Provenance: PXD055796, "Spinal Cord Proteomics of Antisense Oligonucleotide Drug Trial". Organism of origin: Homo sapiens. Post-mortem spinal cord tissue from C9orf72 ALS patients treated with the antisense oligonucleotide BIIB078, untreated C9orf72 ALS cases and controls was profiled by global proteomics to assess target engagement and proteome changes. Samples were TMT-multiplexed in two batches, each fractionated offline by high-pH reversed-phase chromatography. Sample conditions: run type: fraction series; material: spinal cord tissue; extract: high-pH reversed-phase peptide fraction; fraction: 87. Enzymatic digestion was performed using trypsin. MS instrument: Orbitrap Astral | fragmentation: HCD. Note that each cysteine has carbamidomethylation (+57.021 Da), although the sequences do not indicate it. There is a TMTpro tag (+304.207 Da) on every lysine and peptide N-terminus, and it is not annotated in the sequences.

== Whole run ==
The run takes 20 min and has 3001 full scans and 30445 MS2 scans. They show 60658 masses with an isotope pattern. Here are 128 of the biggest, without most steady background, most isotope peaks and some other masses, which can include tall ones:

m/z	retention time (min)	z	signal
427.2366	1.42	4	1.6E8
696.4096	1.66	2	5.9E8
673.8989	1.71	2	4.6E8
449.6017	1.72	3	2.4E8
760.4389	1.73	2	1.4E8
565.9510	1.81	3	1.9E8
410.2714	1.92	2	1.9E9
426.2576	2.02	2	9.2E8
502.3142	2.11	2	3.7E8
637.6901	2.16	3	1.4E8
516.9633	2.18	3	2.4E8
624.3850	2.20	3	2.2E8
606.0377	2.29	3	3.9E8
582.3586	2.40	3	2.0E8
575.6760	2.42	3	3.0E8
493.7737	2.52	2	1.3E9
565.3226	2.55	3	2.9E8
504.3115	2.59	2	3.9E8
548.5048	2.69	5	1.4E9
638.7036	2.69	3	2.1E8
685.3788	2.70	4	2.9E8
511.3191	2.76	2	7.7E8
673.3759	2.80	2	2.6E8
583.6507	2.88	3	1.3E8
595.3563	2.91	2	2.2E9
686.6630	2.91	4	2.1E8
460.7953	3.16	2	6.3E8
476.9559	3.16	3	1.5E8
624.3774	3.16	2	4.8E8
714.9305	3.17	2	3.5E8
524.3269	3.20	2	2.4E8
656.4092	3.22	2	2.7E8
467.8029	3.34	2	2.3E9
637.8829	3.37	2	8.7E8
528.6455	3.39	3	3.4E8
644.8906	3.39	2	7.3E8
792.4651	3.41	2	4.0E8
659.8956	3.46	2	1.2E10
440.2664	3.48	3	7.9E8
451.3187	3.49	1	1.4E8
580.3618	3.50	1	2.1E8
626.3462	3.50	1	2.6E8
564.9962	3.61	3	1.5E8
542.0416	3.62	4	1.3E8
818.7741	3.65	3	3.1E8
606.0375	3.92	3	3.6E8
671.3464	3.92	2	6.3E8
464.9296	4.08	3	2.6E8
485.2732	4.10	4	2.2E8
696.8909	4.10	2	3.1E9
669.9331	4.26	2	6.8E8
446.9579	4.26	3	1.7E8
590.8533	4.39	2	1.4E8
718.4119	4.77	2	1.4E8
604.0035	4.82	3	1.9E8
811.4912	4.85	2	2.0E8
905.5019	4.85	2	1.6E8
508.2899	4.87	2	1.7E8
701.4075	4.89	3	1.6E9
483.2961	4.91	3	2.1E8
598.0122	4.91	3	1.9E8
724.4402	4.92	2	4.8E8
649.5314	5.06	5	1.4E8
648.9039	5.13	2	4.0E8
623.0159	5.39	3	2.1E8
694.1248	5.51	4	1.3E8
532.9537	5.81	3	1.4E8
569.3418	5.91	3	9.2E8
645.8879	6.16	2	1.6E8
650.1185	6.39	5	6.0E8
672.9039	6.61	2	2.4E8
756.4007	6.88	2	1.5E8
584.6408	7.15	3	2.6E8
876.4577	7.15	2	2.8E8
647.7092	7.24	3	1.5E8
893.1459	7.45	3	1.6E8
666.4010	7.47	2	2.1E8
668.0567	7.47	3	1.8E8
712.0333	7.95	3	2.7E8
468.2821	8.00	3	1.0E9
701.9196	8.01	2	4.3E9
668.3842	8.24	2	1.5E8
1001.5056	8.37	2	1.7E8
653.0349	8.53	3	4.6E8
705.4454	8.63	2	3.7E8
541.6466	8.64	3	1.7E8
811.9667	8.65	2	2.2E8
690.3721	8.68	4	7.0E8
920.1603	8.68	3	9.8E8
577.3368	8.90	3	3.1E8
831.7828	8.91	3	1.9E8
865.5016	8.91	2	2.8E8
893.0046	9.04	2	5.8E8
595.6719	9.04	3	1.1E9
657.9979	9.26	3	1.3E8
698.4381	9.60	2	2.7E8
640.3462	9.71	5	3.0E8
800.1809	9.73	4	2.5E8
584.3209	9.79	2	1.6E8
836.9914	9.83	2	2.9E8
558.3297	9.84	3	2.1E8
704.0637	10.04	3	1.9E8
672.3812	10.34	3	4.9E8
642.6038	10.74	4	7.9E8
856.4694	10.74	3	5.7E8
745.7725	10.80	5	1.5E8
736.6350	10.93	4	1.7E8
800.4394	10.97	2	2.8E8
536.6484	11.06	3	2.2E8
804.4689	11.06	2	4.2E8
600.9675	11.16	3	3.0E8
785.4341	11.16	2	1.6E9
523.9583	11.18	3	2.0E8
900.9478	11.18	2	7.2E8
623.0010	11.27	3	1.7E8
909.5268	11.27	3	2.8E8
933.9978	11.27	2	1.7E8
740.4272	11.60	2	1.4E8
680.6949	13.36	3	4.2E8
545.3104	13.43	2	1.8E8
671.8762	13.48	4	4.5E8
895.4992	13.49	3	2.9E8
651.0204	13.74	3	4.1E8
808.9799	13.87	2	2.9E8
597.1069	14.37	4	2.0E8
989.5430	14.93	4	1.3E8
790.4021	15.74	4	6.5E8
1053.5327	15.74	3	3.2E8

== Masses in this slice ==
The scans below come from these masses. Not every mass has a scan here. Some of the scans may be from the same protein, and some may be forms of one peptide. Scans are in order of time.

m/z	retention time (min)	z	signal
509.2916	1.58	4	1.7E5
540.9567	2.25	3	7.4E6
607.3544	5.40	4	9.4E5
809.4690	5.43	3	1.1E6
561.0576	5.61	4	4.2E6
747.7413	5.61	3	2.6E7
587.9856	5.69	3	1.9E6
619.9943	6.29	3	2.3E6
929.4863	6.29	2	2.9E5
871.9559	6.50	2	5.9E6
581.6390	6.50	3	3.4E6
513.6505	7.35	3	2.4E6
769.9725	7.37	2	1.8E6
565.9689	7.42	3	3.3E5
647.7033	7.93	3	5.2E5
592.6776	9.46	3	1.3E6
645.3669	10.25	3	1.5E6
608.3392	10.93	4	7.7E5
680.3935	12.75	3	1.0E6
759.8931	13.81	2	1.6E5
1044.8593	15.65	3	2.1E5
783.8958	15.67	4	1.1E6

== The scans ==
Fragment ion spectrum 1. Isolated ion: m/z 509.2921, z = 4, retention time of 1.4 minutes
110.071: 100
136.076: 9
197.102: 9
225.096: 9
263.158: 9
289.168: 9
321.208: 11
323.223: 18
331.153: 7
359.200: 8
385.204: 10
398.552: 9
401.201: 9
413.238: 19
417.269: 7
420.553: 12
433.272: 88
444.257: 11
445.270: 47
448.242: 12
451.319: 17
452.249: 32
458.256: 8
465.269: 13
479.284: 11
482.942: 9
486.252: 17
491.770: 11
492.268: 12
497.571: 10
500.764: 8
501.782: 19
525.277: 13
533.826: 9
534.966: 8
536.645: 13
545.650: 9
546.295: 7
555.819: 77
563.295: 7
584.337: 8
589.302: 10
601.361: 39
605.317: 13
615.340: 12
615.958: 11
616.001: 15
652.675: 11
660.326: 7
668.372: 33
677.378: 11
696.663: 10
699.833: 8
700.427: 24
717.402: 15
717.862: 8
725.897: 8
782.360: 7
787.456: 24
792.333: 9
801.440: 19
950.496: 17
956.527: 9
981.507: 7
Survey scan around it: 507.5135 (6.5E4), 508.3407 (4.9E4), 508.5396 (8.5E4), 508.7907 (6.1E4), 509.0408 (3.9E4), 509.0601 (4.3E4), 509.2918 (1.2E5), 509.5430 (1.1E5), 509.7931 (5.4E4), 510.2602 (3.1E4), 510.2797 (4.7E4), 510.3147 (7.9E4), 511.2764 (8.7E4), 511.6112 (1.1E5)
Putative IDs: {"QPAVSHPGHRPDK": "98%"}
Labelled peaks:
ion	m/z
immonium H	110.071
b1	433.272
y7²⁺	555.819
b3	601.361
b5	787.456
b4	700.427
y12²⁺	801.440
y1	451.319
y10²⁺	717.402
y8-H2O²⁺	615.340
int(PGHR)	448.242
b10-H2O²⁺	677.378
int(SH)	225.096
int(SH-CO)	197.102
y10⁴⁺	359.200
b11-H2O²⁺	725.897
b3-NH3	584.337

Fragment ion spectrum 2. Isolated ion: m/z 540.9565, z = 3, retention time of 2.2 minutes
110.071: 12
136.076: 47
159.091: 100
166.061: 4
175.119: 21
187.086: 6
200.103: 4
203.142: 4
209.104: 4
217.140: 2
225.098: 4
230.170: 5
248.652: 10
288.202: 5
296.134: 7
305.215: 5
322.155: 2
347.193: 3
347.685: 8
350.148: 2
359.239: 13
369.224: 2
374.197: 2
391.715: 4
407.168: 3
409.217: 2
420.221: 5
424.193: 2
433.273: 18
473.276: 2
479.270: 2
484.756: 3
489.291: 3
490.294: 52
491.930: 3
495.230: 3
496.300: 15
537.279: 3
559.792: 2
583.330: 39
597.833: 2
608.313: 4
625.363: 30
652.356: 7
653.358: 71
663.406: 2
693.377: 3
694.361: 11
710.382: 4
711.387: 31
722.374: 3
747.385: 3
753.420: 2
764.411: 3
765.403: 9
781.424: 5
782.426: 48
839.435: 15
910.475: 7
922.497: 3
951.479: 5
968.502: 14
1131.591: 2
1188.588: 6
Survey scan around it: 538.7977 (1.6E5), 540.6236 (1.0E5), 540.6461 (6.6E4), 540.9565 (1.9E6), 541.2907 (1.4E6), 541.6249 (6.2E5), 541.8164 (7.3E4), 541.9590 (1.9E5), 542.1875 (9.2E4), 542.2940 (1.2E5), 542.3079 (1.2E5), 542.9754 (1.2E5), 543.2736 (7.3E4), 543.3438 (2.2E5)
Putative IDs: {"QGYWAQSHALR": "99%"}
Labelled peaks:
ion	m/z
immonium W	159.091
b3	653.358
b2	490.294
y7	782.426
immonium Y	136.076
y5	583.330
y6	711.387
a3	625.363
y1	175.119
b1	433.273
y4	496.300
b4	839.435
y8	968.502
y3	359.239
immonium H	110.071
y6-NH3	694.361
y4²⁺	248.652
y7-NH3	765.403
y6-NH3²⁺	347.685
int(SHA)	296.134
b5	910.475
y10	1188.588
tag ion	305.215
y8-NH3	951.479
y2	288.202
int(SH)	225.098
int(AQ)	200.103
int(HA)	209.104
y7²⁺	391.715
y6-H2O	693.377
y6-H2O²⁺	347.193
int(GYW)	407.168
y7-H2O	764.411
y8²⁺	484.756
y4-NH3	479.270
int(YW-CO)	322.155
int(AQSH)	424.193
int(YW)	350.148
int(SHAL)	409.217

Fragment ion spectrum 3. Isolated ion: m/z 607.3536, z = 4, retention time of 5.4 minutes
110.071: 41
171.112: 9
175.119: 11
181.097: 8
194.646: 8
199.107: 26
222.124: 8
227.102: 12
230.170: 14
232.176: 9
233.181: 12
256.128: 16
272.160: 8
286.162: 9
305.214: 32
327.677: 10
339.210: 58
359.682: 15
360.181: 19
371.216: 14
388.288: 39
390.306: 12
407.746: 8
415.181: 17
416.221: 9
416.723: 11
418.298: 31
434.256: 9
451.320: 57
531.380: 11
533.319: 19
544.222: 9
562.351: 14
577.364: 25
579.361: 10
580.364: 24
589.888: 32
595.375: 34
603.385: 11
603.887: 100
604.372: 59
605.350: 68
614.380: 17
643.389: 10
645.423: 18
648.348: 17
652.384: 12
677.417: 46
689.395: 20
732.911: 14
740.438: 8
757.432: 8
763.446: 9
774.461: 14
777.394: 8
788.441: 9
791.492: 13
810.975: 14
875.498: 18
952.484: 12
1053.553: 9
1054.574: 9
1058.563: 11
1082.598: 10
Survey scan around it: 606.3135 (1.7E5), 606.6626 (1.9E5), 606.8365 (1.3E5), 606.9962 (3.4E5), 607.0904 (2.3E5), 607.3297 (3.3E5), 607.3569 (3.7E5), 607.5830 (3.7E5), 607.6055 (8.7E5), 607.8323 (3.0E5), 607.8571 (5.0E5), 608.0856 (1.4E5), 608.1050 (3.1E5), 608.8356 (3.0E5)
Putative IDs: {"ILNEKPTTDEPEK": "99%"}
Labelled peaks:
ion	m/z
b5²⁺	603.887
y3²⁺	339.210
y1	451.320
y3	677.417
b5-NH3²⁺	595.375
tag ion	305.214
b1	418.298
y2	580.364
b3	645.423
b10²⁺	875.498
int(PTTD)	415.181
b4	774.461
b9²⁺	810.975
y2-H2O	562.351
a1	390.306
b2	531.380
int(PTTDE)	544.222
y4-H2O	788.441
b4-NH3	757.432

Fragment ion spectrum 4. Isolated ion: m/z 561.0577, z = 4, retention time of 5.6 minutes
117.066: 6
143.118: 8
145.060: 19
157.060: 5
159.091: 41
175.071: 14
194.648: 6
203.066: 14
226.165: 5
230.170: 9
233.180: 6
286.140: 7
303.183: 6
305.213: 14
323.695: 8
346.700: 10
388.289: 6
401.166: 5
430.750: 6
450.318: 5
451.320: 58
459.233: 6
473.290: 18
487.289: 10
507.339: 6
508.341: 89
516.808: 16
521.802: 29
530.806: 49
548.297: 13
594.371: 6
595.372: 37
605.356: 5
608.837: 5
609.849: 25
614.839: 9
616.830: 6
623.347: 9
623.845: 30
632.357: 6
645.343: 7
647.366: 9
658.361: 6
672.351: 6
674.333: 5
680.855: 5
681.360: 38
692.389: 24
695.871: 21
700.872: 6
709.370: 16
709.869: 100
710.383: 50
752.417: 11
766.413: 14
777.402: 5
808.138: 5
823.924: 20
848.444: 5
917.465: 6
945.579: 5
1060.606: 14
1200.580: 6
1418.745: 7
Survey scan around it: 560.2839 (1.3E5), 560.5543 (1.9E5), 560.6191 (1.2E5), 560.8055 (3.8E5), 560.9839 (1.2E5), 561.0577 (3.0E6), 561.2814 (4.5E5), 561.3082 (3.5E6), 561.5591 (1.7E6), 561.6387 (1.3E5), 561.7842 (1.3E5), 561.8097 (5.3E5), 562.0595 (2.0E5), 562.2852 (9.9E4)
Putative IDs: {"NRPTSISWDGLDSGK": "99%"}
Labelled peaks:
ion	m/z
b10²⁺	709.869
y2	508.341
y1	451.320
b7²⁺	530.806
immonium W	159.091
b9²⁺	681.360
y3	595.372
b8²⁺	623.845
b7-H2O²⁺	521.802
y4-H2O	692.389
b12²⁺	823.924
int(SG)	145.060
b7	1060.606
b11²⁺	766.413
int(DS)	203.066
int(DS-CO)	175.071
tag ion	305.213
b6²⁺	487.289
y4-H2O²⁺	346.700
b8-H2O²⁺	614.839
b10	1418.745
int(PTS)	286.140
b5²⁺	430.750
int(SG-CO)	117.066
b10-H2O²⁺	700.872
b9-H2O²⁺	672.351
y1²⁺	226.165
int(DGLD)	401.166

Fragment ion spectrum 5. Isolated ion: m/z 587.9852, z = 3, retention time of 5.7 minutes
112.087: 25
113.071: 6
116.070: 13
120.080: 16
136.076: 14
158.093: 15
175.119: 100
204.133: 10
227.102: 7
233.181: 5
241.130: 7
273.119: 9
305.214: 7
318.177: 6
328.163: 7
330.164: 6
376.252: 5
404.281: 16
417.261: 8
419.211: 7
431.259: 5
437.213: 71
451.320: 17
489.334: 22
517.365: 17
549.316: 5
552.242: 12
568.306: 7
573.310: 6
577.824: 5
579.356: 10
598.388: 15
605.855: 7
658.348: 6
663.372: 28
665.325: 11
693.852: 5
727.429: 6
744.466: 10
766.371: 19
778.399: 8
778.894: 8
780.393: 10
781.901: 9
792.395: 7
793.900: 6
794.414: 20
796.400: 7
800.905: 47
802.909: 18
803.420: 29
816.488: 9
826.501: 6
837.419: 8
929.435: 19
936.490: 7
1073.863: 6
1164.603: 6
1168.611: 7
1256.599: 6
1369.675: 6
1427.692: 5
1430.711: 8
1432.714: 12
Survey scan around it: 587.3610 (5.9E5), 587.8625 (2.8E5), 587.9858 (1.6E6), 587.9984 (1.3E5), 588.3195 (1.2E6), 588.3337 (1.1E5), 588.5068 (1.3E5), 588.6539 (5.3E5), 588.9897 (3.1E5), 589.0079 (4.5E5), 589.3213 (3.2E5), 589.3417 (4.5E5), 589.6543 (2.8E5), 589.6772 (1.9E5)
Putative IDs: {"AISTRYTLDFDR": "99%"}
Labelled peaks:
ion	m/z
y1	175.119
y3	437.213
b9²⁺	663.372
immonium R-NH3	112.087
b2	489.334
b11²⁺	794.414
y6	766.371
y7	929.435
immonium F	120.080
y1-NH3	158.093
immonium Y	136.076
y4	552.242
y5	665.325
y2-NH3	273.119
b5-NH3	816.488
b5²⁺	417.261
b8²⁺	605.855
tag ion	305.214
y11-NH3	1369.675
y10-NH3	1256.599
int(TLD)	330.164
b1	376.252
y11²⁺	693.852
b7²⁺	549.316

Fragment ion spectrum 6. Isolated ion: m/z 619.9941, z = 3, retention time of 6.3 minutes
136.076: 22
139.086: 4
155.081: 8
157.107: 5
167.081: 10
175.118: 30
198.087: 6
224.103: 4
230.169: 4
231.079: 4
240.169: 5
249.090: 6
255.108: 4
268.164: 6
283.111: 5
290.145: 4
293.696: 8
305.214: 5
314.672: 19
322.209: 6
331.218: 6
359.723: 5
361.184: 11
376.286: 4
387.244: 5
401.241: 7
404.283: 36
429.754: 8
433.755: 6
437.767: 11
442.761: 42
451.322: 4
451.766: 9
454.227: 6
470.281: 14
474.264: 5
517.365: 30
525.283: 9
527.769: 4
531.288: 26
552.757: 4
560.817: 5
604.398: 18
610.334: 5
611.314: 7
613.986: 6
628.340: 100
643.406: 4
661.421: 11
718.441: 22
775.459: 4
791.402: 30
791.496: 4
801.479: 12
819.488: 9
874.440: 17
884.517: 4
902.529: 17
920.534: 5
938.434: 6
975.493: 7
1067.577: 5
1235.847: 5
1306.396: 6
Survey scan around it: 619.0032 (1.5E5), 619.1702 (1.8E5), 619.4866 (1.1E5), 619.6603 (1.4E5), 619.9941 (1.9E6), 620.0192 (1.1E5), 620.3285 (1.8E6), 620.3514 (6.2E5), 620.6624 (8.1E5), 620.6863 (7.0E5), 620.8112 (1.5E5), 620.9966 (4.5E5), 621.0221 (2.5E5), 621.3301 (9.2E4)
Putative IDs: {"VLSGGTTM[+15.9949]YPGIADR": "99%"}
Labelled peaks:
ion	m/z
y6	628.340
b1	404.283
y7	791.402
b2	517.365
y1	175.118
y5	531.288
immonium Y	136.076
b5	718.441
y6²⁺	314.672
b3	604.398
b7-H2O	902.529
y8-CH4SO	874.440
b6-H2O	801.479
y3	361.184
b4	661.421
b6	819.488
int(PG)	155.081
y6-NH3	611.314
y9-CH4SO	975.493
int(TM[+15.9949])	249.090
int(PGI)	268.164
y8	938.434
precursor-H2O³⁺	613.986
int(PGIAD)	454.227
b7	920.534
y4	474.264
b8	1067.577
y1-H2O	157.107
y6-H2O	610.334
tag ion	305.214
b4-H2O	643.406
int(TM[+15.9949]-H2O)	231.079
y2	290.145
a6	791.496
a1	376.286

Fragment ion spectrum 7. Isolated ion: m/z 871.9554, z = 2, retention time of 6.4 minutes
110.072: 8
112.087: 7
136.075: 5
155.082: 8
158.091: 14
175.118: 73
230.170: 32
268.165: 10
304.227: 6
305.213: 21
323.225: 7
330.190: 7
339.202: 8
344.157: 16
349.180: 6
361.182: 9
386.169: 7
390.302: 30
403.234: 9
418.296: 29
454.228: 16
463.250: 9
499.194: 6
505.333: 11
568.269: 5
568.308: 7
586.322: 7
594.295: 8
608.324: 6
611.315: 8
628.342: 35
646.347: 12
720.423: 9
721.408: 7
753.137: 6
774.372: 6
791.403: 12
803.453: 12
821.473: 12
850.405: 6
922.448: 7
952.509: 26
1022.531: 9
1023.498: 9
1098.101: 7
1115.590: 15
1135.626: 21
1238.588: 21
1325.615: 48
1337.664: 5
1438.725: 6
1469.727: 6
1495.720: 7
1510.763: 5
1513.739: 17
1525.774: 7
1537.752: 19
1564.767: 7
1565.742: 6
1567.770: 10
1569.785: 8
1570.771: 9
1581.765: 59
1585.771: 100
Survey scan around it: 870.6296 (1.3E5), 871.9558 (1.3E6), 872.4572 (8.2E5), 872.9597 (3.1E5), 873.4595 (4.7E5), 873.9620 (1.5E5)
Compared with scan 6, this peptide measures about 115.06 Da lighter. Recurring here: scan 6's y1, y3, y6 and y7. Shifted by that mass: that scan's b8 to 952.509 (b7 here).
Putative IDs: {"LSGGTTMYPGIADR": "99%"}
Labelled peaks:
ion	m/z
y1	175.118
y13	1325.615
y6	628.342
a1	390.302
b1	418.296
b7	952.509
y12	1238.588
tag ion	305.213
y3-NH3	344.157
int(PGIAD)	454.228
b8	1115.590
y1-NH3	158.091
b6	821.473
y7	791.403
b6-H2O	803.453
b2	505.333
int(PGI)	268.165
b5	720.423
y9	1023.498
y3	361.182
int(PG)	155.082
int(PGIA)	339.202
y6-NH3	611.315
y8	922.448
immonium R-NH3	112.087
y7-NH3	774.372
immonium Y	136.075

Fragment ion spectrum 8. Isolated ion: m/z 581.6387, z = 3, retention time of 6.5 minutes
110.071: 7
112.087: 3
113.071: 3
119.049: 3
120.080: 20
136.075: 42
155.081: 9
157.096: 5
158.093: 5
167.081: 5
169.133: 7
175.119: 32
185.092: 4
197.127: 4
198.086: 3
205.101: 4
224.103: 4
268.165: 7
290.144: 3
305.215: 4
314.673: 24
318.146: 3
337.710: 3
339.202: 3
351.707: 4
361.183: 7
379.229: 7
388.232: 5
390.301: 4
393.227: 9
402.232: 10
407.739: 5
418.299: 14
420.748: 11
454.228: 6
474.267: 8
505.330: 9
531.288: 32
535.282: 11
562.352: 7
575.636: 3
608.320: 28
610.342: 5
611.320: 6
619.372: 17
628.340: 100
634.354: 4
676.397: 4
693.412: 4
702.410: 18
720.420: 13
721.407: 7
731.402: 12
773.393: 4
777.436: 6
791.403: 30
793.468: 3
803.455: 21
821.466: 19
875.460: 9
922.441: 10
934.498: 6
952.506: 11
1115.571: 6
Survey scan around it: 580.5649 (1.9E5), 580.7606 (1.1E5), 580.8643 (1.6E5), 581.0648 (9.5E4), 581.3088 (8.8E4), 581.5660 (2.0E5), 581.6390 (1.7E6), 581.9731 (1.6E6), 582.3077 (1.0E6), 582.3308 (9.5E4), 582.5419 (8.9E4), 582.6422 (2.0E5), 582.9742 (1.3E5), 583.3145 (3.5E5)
The same neutral mass as scan 7, in a different charge state and at about the same time. Shared peaks include scan 7's b6, b7, b8, y1, y3, y6, y7 and y8.
Putative IDs: {"LSGGTTMYPGIADR": "99%"}
Labelled peaks:
ion	m/z
y6	628.340
immonium Y	136.075
y5	531.288
y1	175.119
y7	791.403
y6²⁺	314.673
b6-H2O	803.455
b6	821.466
b5-H2O	702.410
b4	619.372
b1	418.299
b5	720.420
b7	952.506
y8	922.441
b2	505.330
int(PG)	155.081
y4	474.267
b3	562.352
y3	361.183
int(PGI)	268.165
b7-H2O	934.498
int(PGIAD)	454.228
b8	1115.571
y1-NH3	158.093
a1	390.301
y7-H2O	773.393
tag ion	305.215
immonium R-NH3	112.087
a6	793.468
precursor-H2O³⁺	575.636
int(PGIA)	339.202
int(YPG)	318.146
y2	290.144

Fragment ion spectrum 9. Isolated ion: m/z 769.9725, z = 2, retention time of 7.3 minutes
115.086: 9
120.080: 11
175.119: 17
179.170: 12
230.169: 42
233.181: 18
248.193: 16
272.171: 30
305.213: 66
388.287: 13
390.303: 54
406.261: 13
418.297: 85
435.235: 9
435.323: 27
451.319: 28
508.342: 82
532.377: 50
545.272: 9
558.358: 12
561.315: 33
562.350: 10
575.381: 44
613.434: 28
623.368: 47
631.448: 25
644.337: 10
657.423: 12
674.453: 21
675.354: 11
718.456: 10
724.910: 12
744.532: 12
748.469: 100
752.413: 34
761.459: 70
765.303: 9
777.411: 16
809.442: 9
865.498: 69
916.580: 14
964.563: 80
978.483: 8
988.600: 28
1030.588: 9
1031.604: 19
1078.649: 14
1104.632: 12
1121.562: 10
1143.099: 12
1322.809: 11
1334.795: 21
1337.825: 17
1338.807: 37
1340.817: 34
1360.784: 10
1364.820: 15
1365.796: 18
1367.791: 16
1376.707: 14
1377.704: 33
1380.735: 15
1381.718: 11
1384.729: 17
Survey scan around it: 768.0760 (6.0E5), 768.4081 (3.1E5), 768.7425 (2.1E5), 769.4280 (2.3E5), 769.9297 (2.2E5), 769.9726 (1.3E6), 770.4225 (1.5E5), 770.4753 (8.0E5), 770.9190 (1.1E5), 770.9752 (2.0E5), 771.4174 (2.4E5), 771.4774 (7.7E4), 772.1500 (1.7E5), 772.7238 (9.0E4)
Putative IDs: {"LR[+0.9840]VLEDGK": "90%"}
Labelled peaks:
ion	m/z
b1	418.297
y2	508.342
y6	964.563
precursor-NH3²⁺	761.459
y5	865.498
tag ion	305.213
a1	390.303
y3	623.368
b2	575.381
y4	752.413
y1	451.319
b3	674.453
b6	1031.604
b5	916.580
b3-NH3	657.423
b2-NH3	558.358
y7-NH3	1104.632

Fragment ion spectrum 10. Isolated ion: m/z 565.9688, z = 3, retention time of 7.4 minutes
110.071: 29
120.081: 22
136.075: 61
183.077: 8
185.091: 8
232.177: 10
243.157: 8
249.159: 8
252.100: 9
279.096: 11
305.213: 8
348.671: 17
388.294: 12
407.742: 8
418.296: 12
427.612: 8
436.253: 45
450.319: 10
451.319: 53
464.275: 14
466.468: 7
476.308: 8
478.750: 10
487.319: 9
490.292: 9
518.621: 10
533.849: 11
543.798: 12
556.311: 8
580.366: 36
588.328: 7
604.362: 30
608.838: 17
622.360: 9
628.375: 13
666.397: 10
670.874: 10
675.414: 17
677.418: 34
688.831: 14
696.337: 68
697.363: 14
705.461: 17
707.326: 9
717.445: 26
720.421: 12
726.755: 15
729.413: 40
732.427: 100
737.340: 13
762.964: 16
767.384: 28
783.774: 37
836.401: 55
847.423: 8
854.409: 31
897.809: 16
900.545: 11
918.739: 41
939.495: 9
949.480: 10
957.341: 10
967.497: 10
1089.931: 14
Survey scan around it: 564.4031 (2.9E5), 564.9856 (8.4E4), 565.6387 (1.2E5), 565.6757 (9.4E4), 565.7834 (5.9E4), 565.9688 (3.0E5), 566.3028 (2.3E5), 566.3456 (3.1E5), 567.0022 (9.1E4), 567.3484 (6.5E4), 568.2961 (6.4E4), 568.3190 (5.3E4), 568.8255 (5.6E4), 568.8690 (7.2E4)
Putative IDs: {"MMEASLYDK": "99%"}
Labelled peaks:
ion	m/z
b3	696.337
immonium Y	136.075
b5-H2O	836.401
y1	451.319
b1	436.253
y3	729.413
b5	854.409
b4	767.384
b6-H2O	949.480
b6	967.497
a6	939.495
y7-H2O²⁺	556.311
tag ion	305.213

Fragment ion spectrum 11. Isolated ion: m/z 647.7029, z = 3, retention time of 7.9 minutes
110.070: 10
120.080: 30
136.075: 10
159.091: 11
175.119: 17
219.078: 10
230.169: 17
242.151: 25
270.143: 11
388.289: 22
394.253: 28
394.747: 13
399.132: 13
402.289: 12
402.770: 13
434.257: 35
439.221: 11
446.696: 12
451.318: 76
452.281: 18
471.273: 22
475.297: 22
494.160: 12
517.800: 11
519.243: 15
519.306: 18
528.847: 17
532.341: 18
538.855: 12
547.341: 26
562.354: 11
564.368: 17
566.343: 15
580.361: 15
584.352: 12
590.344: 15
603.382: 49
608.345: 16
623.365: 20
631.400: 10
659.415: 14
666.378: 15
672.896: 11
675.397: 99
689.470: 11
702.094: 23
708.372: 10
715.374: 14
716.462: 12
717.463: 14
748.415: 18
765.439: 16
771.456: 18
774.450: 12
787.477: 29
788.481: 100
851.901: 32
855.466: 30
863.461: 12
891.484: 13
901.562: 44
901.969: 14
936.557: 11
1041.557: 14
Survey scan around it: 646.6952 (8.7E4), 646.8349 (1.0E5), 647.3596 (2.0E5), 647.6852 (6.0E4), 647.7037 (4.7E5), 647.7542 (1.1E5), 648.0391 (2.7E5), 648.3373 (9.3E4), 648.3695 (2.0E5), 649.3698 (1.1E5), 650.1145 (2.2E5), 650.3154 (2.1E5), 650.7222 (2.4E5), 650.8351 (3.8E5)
Putative IDs: {"EIQLLQM[+15.9949]ANEK": "99%"}
Labelled peaks:
ion	m/z
b4	788.481
b3	675.397
y1	451.318
b5	901.562
b1	434.257
b2	547.341
b4-NH3	771.456
y4-NH3	748.415
y4	765.439
y2	580.361
y2-H2O	562.354

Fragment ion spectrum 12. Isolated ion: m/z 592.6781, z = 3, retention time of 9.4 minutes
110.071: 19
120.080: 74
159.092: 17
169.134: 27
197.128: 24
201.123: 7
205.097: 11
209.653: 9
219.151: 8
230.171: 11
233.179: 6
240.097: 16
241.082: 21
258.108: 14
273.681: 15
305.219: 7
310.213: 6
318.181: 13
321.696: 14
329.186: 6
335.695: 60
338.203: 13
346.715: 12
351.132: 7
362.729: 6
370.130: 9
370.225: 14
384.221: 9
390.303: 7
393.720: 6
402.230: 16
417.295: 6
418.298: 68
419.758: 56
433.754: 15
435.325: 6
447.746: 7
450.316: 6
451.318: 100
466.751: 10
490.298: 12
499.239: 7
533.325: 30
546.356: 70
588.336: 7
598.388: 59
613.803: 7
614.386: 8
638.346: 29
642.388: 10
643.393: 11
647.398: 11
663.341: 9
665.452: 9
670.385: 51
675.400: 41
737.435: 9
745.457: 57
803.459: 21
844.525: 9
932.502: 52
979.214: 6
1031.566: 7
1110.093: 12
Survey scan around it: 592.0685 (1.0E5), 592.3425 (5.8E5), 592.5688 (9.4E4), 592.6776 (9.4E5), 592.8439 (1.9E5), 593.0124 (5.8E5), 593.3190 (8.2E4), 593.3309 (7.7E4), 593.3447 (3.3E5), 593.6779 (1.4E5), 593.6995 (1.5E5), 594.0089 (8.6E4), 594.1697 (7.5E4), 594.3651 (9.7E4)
Putative IDs: {"LQEQEVFFK": "99%"}
Labelled peaks:
ion	m/z
y1	451.318
immonium F	120.080
b2	546.356
b1	418.298
y2	598.388
y3	745.457
b5	932.502
b3	675.400
b4	803.459
int(QE-H2O)	240.097
int(QE)	258.108
a3	647.398
y4	844.525
a1	390.303
b6	1031.566

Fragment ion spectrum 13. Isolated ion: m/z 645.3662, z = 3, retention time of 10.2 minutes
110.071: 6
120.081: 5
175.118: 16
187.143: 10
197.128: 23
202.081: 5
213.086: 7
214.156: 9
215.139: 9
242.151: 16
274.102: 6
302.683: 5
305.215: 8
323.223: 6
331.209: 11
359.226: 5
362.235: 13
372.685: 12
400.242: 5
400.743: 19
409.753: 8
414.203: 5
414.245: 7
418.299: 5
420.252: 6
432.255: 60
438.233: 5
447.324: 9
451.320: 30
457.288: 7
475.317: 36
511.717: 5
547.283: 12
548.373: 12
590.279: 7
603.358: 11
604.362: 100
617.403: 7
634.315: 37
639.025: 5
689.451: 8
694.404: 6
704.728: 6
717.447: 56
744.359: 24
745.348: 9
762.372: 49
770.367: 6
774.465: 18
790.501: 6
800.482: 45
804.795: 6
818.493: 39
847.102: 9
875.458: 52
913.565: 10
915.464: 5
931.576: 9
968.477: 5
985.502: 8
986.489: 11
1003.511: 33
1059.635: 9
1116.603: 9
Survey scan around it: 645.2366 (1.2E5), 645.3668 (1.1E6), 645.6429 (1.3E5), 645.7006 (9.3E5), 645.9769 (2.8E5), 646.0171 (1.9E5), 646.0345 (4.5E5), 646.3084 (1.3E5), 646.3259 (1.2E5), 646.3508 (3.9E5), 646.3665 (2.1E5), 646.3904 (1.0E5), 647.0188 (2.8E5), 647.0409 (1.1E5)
Putative IDs: {"GIELTLQIQSDTGVR": "99%"}
Labelled peaks:
ion	m/z
b3	604.362
y4	432.255
b4	717.447
y8	875.458
y7	762.372
b5-H2O	800.482
b5	818.493
y6	634.315
b2	475.317
y9	1003.511
y7-H2O	744.359
int(LT-H2O)	197.128
y1	175.118
int(LQ)	242.151
b1	362.235
y5	547.283
y7-H2O²⁺	372.685
y9-NH3	986.489
y3	331.209
int(LT-CO)	187.143
b6-H2O	913.565
y7-NH3	745.348
int(LT)	215.139
b7	1059.635
int(LQ-CO)	214.156
a2	447.324
b6	931.576
y10	1116.603
tag ion	305.215
y9-H2O	985.502
a4	689.451
y4-H2O	414.245
a5	790.501
int(DTG)	274.102
y8²⁺	438.233

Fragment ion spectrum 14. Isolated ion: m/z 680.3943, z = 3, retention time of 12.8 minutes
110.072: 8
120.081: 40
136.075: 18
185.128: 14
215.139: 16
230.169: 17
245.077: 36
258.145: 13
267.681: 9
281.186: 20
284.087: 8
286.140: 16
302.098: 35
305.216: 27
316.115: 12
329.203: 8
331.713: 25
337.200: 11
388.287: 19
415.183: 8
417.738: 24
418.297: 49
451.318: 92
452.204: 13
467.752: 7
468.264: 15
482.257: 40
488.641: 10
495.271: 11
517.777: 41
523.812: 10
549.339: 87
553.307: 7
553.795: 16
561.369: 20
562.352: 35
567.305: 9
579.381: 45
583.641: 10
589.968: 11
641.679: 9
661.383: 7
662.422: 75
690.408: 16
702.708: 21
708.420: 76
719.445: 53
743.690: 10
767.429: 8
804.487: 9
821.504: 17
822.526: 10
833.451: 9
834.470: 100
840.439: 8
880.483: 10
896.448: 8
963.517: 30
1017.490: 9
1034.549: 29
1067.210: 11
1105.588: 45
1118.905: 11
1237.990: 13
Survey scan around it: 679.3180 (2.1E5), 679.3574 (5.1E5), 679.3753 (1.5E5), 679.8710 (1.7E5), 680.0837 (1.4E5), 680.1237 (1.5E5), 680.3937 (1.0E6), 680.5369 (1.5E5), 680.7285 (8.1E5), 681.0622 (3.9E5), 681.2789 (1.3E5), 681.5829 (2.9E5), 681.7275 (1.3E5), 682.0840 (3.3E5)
Putative IDs: {"IMLGDEAALLEQK": "99%"}
Labelled peaks:
ion	m/z
b5	834.470
y1	451.318
b2	549.339
y3	708.420
b3	662.422
b4	719.445
b1	418.297
y2	579.381
b8	1105.588
int(DE)	245.077
y2-NH3	562.352
int(GDE)	302.098
b6	963.517
b7	1034.549
tag ion	305.216
y2-H2O	561.369
y4	821.504
int(LGD)	286.140
y3-H2O	690.408
int(AL)	185.128
int(DEA)	316.115
int(GDE-H2O)	284.087
int(LGDE)	415.183

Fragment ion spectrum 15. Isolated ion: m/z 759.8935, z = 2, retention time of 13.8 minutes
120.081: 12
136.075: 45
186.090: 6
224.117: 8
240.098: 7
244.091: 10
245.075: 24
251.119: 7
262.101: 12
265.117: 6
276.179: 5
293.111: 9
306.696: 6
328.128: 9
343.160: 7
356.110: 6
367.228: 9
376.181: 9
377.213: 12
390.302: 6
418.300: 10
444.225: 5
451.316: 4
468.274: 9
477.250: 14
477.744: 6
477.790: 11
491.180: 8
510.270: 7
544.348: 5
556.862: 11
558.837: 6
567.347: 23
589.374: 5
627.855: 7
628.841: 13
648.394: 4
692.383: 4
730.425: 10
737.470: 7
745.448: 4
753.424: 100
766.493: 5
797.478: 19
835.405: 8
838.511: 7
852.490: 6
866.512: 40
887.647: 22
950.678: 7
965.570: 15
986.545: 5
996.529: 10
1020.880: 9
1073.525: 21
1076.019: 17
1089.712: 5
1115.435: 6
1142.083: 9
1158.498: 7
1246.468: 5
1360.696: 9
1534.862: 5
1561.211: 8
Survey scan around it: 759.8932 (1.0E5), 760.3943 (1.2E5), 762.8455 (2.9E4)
Putative IDs: {"YVWLVYEQD": "99%"}
Labelled peaks:
ion	m/z
b3	753.424
immonium Y	136.075
b4	866.512
y2-NH3	245.075
b2	567.347
b5	965.570
y2	262.101
y2-H2O	244.091
b1	468.274
a4	838.511

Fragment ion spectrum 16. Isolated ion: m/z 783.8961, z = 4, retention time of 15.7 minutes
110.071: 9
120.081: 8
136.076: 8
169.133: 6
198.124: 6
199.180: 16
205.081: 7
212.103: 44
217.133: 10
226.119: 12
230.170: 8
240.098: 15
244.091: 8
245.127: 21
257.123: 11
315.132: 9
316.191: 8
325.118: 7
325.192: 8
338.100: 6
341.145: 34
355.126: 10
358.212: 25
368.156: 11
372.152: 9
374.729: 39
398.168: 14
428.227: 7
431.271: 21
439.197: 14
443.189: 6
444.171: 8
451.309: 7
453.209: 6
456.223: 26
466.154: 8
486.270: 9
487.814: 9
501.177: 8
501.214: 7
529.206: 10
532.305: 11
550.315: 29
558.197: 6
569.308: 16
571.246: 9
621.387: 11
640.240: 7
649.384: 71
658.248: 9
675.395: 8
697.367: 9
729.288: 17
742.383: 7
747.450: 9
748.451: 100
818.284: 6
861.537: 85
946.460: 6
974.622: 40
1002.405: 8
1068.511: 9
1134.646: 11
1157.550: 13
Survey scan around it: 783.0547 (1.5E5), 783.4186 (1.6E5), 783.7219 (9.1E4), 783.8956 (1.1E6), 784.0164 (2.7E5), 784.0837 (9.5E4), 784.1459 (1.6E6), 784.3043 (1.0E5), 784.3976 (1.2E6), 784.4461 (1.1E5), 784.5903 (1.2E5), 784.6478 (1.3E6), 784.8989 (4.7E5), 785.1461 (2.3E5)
Putative IDs: {"GTSVVLICPQDGMEAIPNPFIQQQDA": "90%"}
Labelled peaks:
ion	m/z
b5	748.451
b6	861.537
b4	649.384
int(PN)	212.103
b7	974.622
int(PQD)	341.145
b3	550.315
int(PNPF)	456.223
int(PFI)	358.212
int(PF)	245.127
int(PNPFI)	569.308
int(PQDG)	398.168
y10	1157.550
int(PQ)	226.119
a4	621.387
b8	1134.646
int(QQ)	257.123
b3-H2O	532.305
int(PQDGM)	529.206
int(PF-CO)	217.133
int(PNPFIQ)	697.367
y5-H2O	571.246
int(VLIC)	486.270
int(PQDGME)	658.248
y3-H2O	315.132
int(QQD)	372.152
int(CPQD)	501.177
y4-NH3	444.171
immonium F	120.081
int(QD)	244.091
y2	205.081
int(PFIQQQ)	742.383
y8	946.460
int(PQ-CO)	198.124
y4-H2O	443.189

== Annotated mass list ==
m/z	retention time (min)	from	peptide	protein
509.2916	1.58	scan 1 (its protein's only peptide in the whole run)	QPAVSHPGHRPDK	TJP1 (rests on one peptide)
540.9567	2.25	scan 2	QGYWAQSHALR	TBC1D24
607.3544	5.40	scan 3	ILNEKPTTDEPEK	SLK
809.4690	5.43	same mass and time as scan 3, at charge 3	ILNEKPTTDEPEK	SLK
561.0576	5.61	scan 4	NRPTSISWDGLDSGK	PEBP1
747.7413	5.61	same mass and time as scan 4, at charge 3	NRPTSISWDGLDSGK	PEBP1
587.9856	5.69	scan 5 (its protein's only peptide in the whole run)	AISTRYTLDFDR	ACAN (rests on one peptide)
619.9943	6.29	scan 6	VLSGGTTM[+15.9949]YPGIADR	ACTG1 (or a close relative)
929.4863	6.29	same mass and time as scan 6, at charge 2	VLSGGTTM[+15.9949]YPGIADR	ACTG1 (or a close relative)
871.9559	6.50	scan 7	LSGGTTMYPGIADR	ACTG1 (or a close relative)
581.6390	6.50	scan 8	LSGGTTMYPGIADR	ACTG1 (or a close relative)
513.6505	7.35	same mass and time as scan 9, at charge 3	LR[+0.9840]VLEDGK	KIF2A (or a close relative)
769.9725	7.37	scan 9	LR[+0.9840]VLEDGK	KIF2A (or a close relative)
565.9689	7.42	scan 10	MMEASLYDK	DOCK4
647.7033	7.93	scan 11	EIQLLQM[+15.9949]ANEK	TBC1D24
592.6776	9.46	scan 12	LQEQEVFFK	SLK
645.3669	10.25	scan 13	GIELTLQIQSDTGVR	SHMT1
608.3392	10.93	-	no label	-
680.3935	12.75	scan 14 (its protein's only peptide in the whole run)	IMLGDEAALLEQK	NUP85 (rests on one peptide)
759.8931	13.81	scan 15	YVWLVYEQD	PEBP1
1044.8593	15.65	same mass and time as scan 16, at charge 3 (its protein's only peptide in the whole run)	GTSVVLICPQDGMEAIPNPFIQQQDA	LSM7 (rests on one peptide)
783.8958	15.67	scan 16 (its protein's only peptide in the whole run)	GTSVVLICPQDGMEAIPNPFIQQQDA	LSM7 (rests on one peptide)

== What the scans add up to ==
- Scans 2 and 11: 2 peptides of TBC1 domain family member 24 (TBC1D24, Q9ULP9). These scans cover residues 41-51 and 299-309 of its 559 residues.
- Scans 3 and 12: 2 peptides of STE20-like serine/threonine-protein kinase (SLK, Q9H2G2). These scans cover residues 380-392 and 1197-1205 of its 1235 residues.
- Scans 4 and 15: 2 peptides of Phosphatidylethanolamine-binding protein 1 (PEBP1, P30086). These scans cover residues 48-62 and 120-128 of its 187 residues.
- Scans 6, 7 and 8: 2 peptides of Actin, cytoplasmic 2 (ACTG1, P63261). These scans cover residues 298-312 of its 375 residues. Each could also come from a close relative.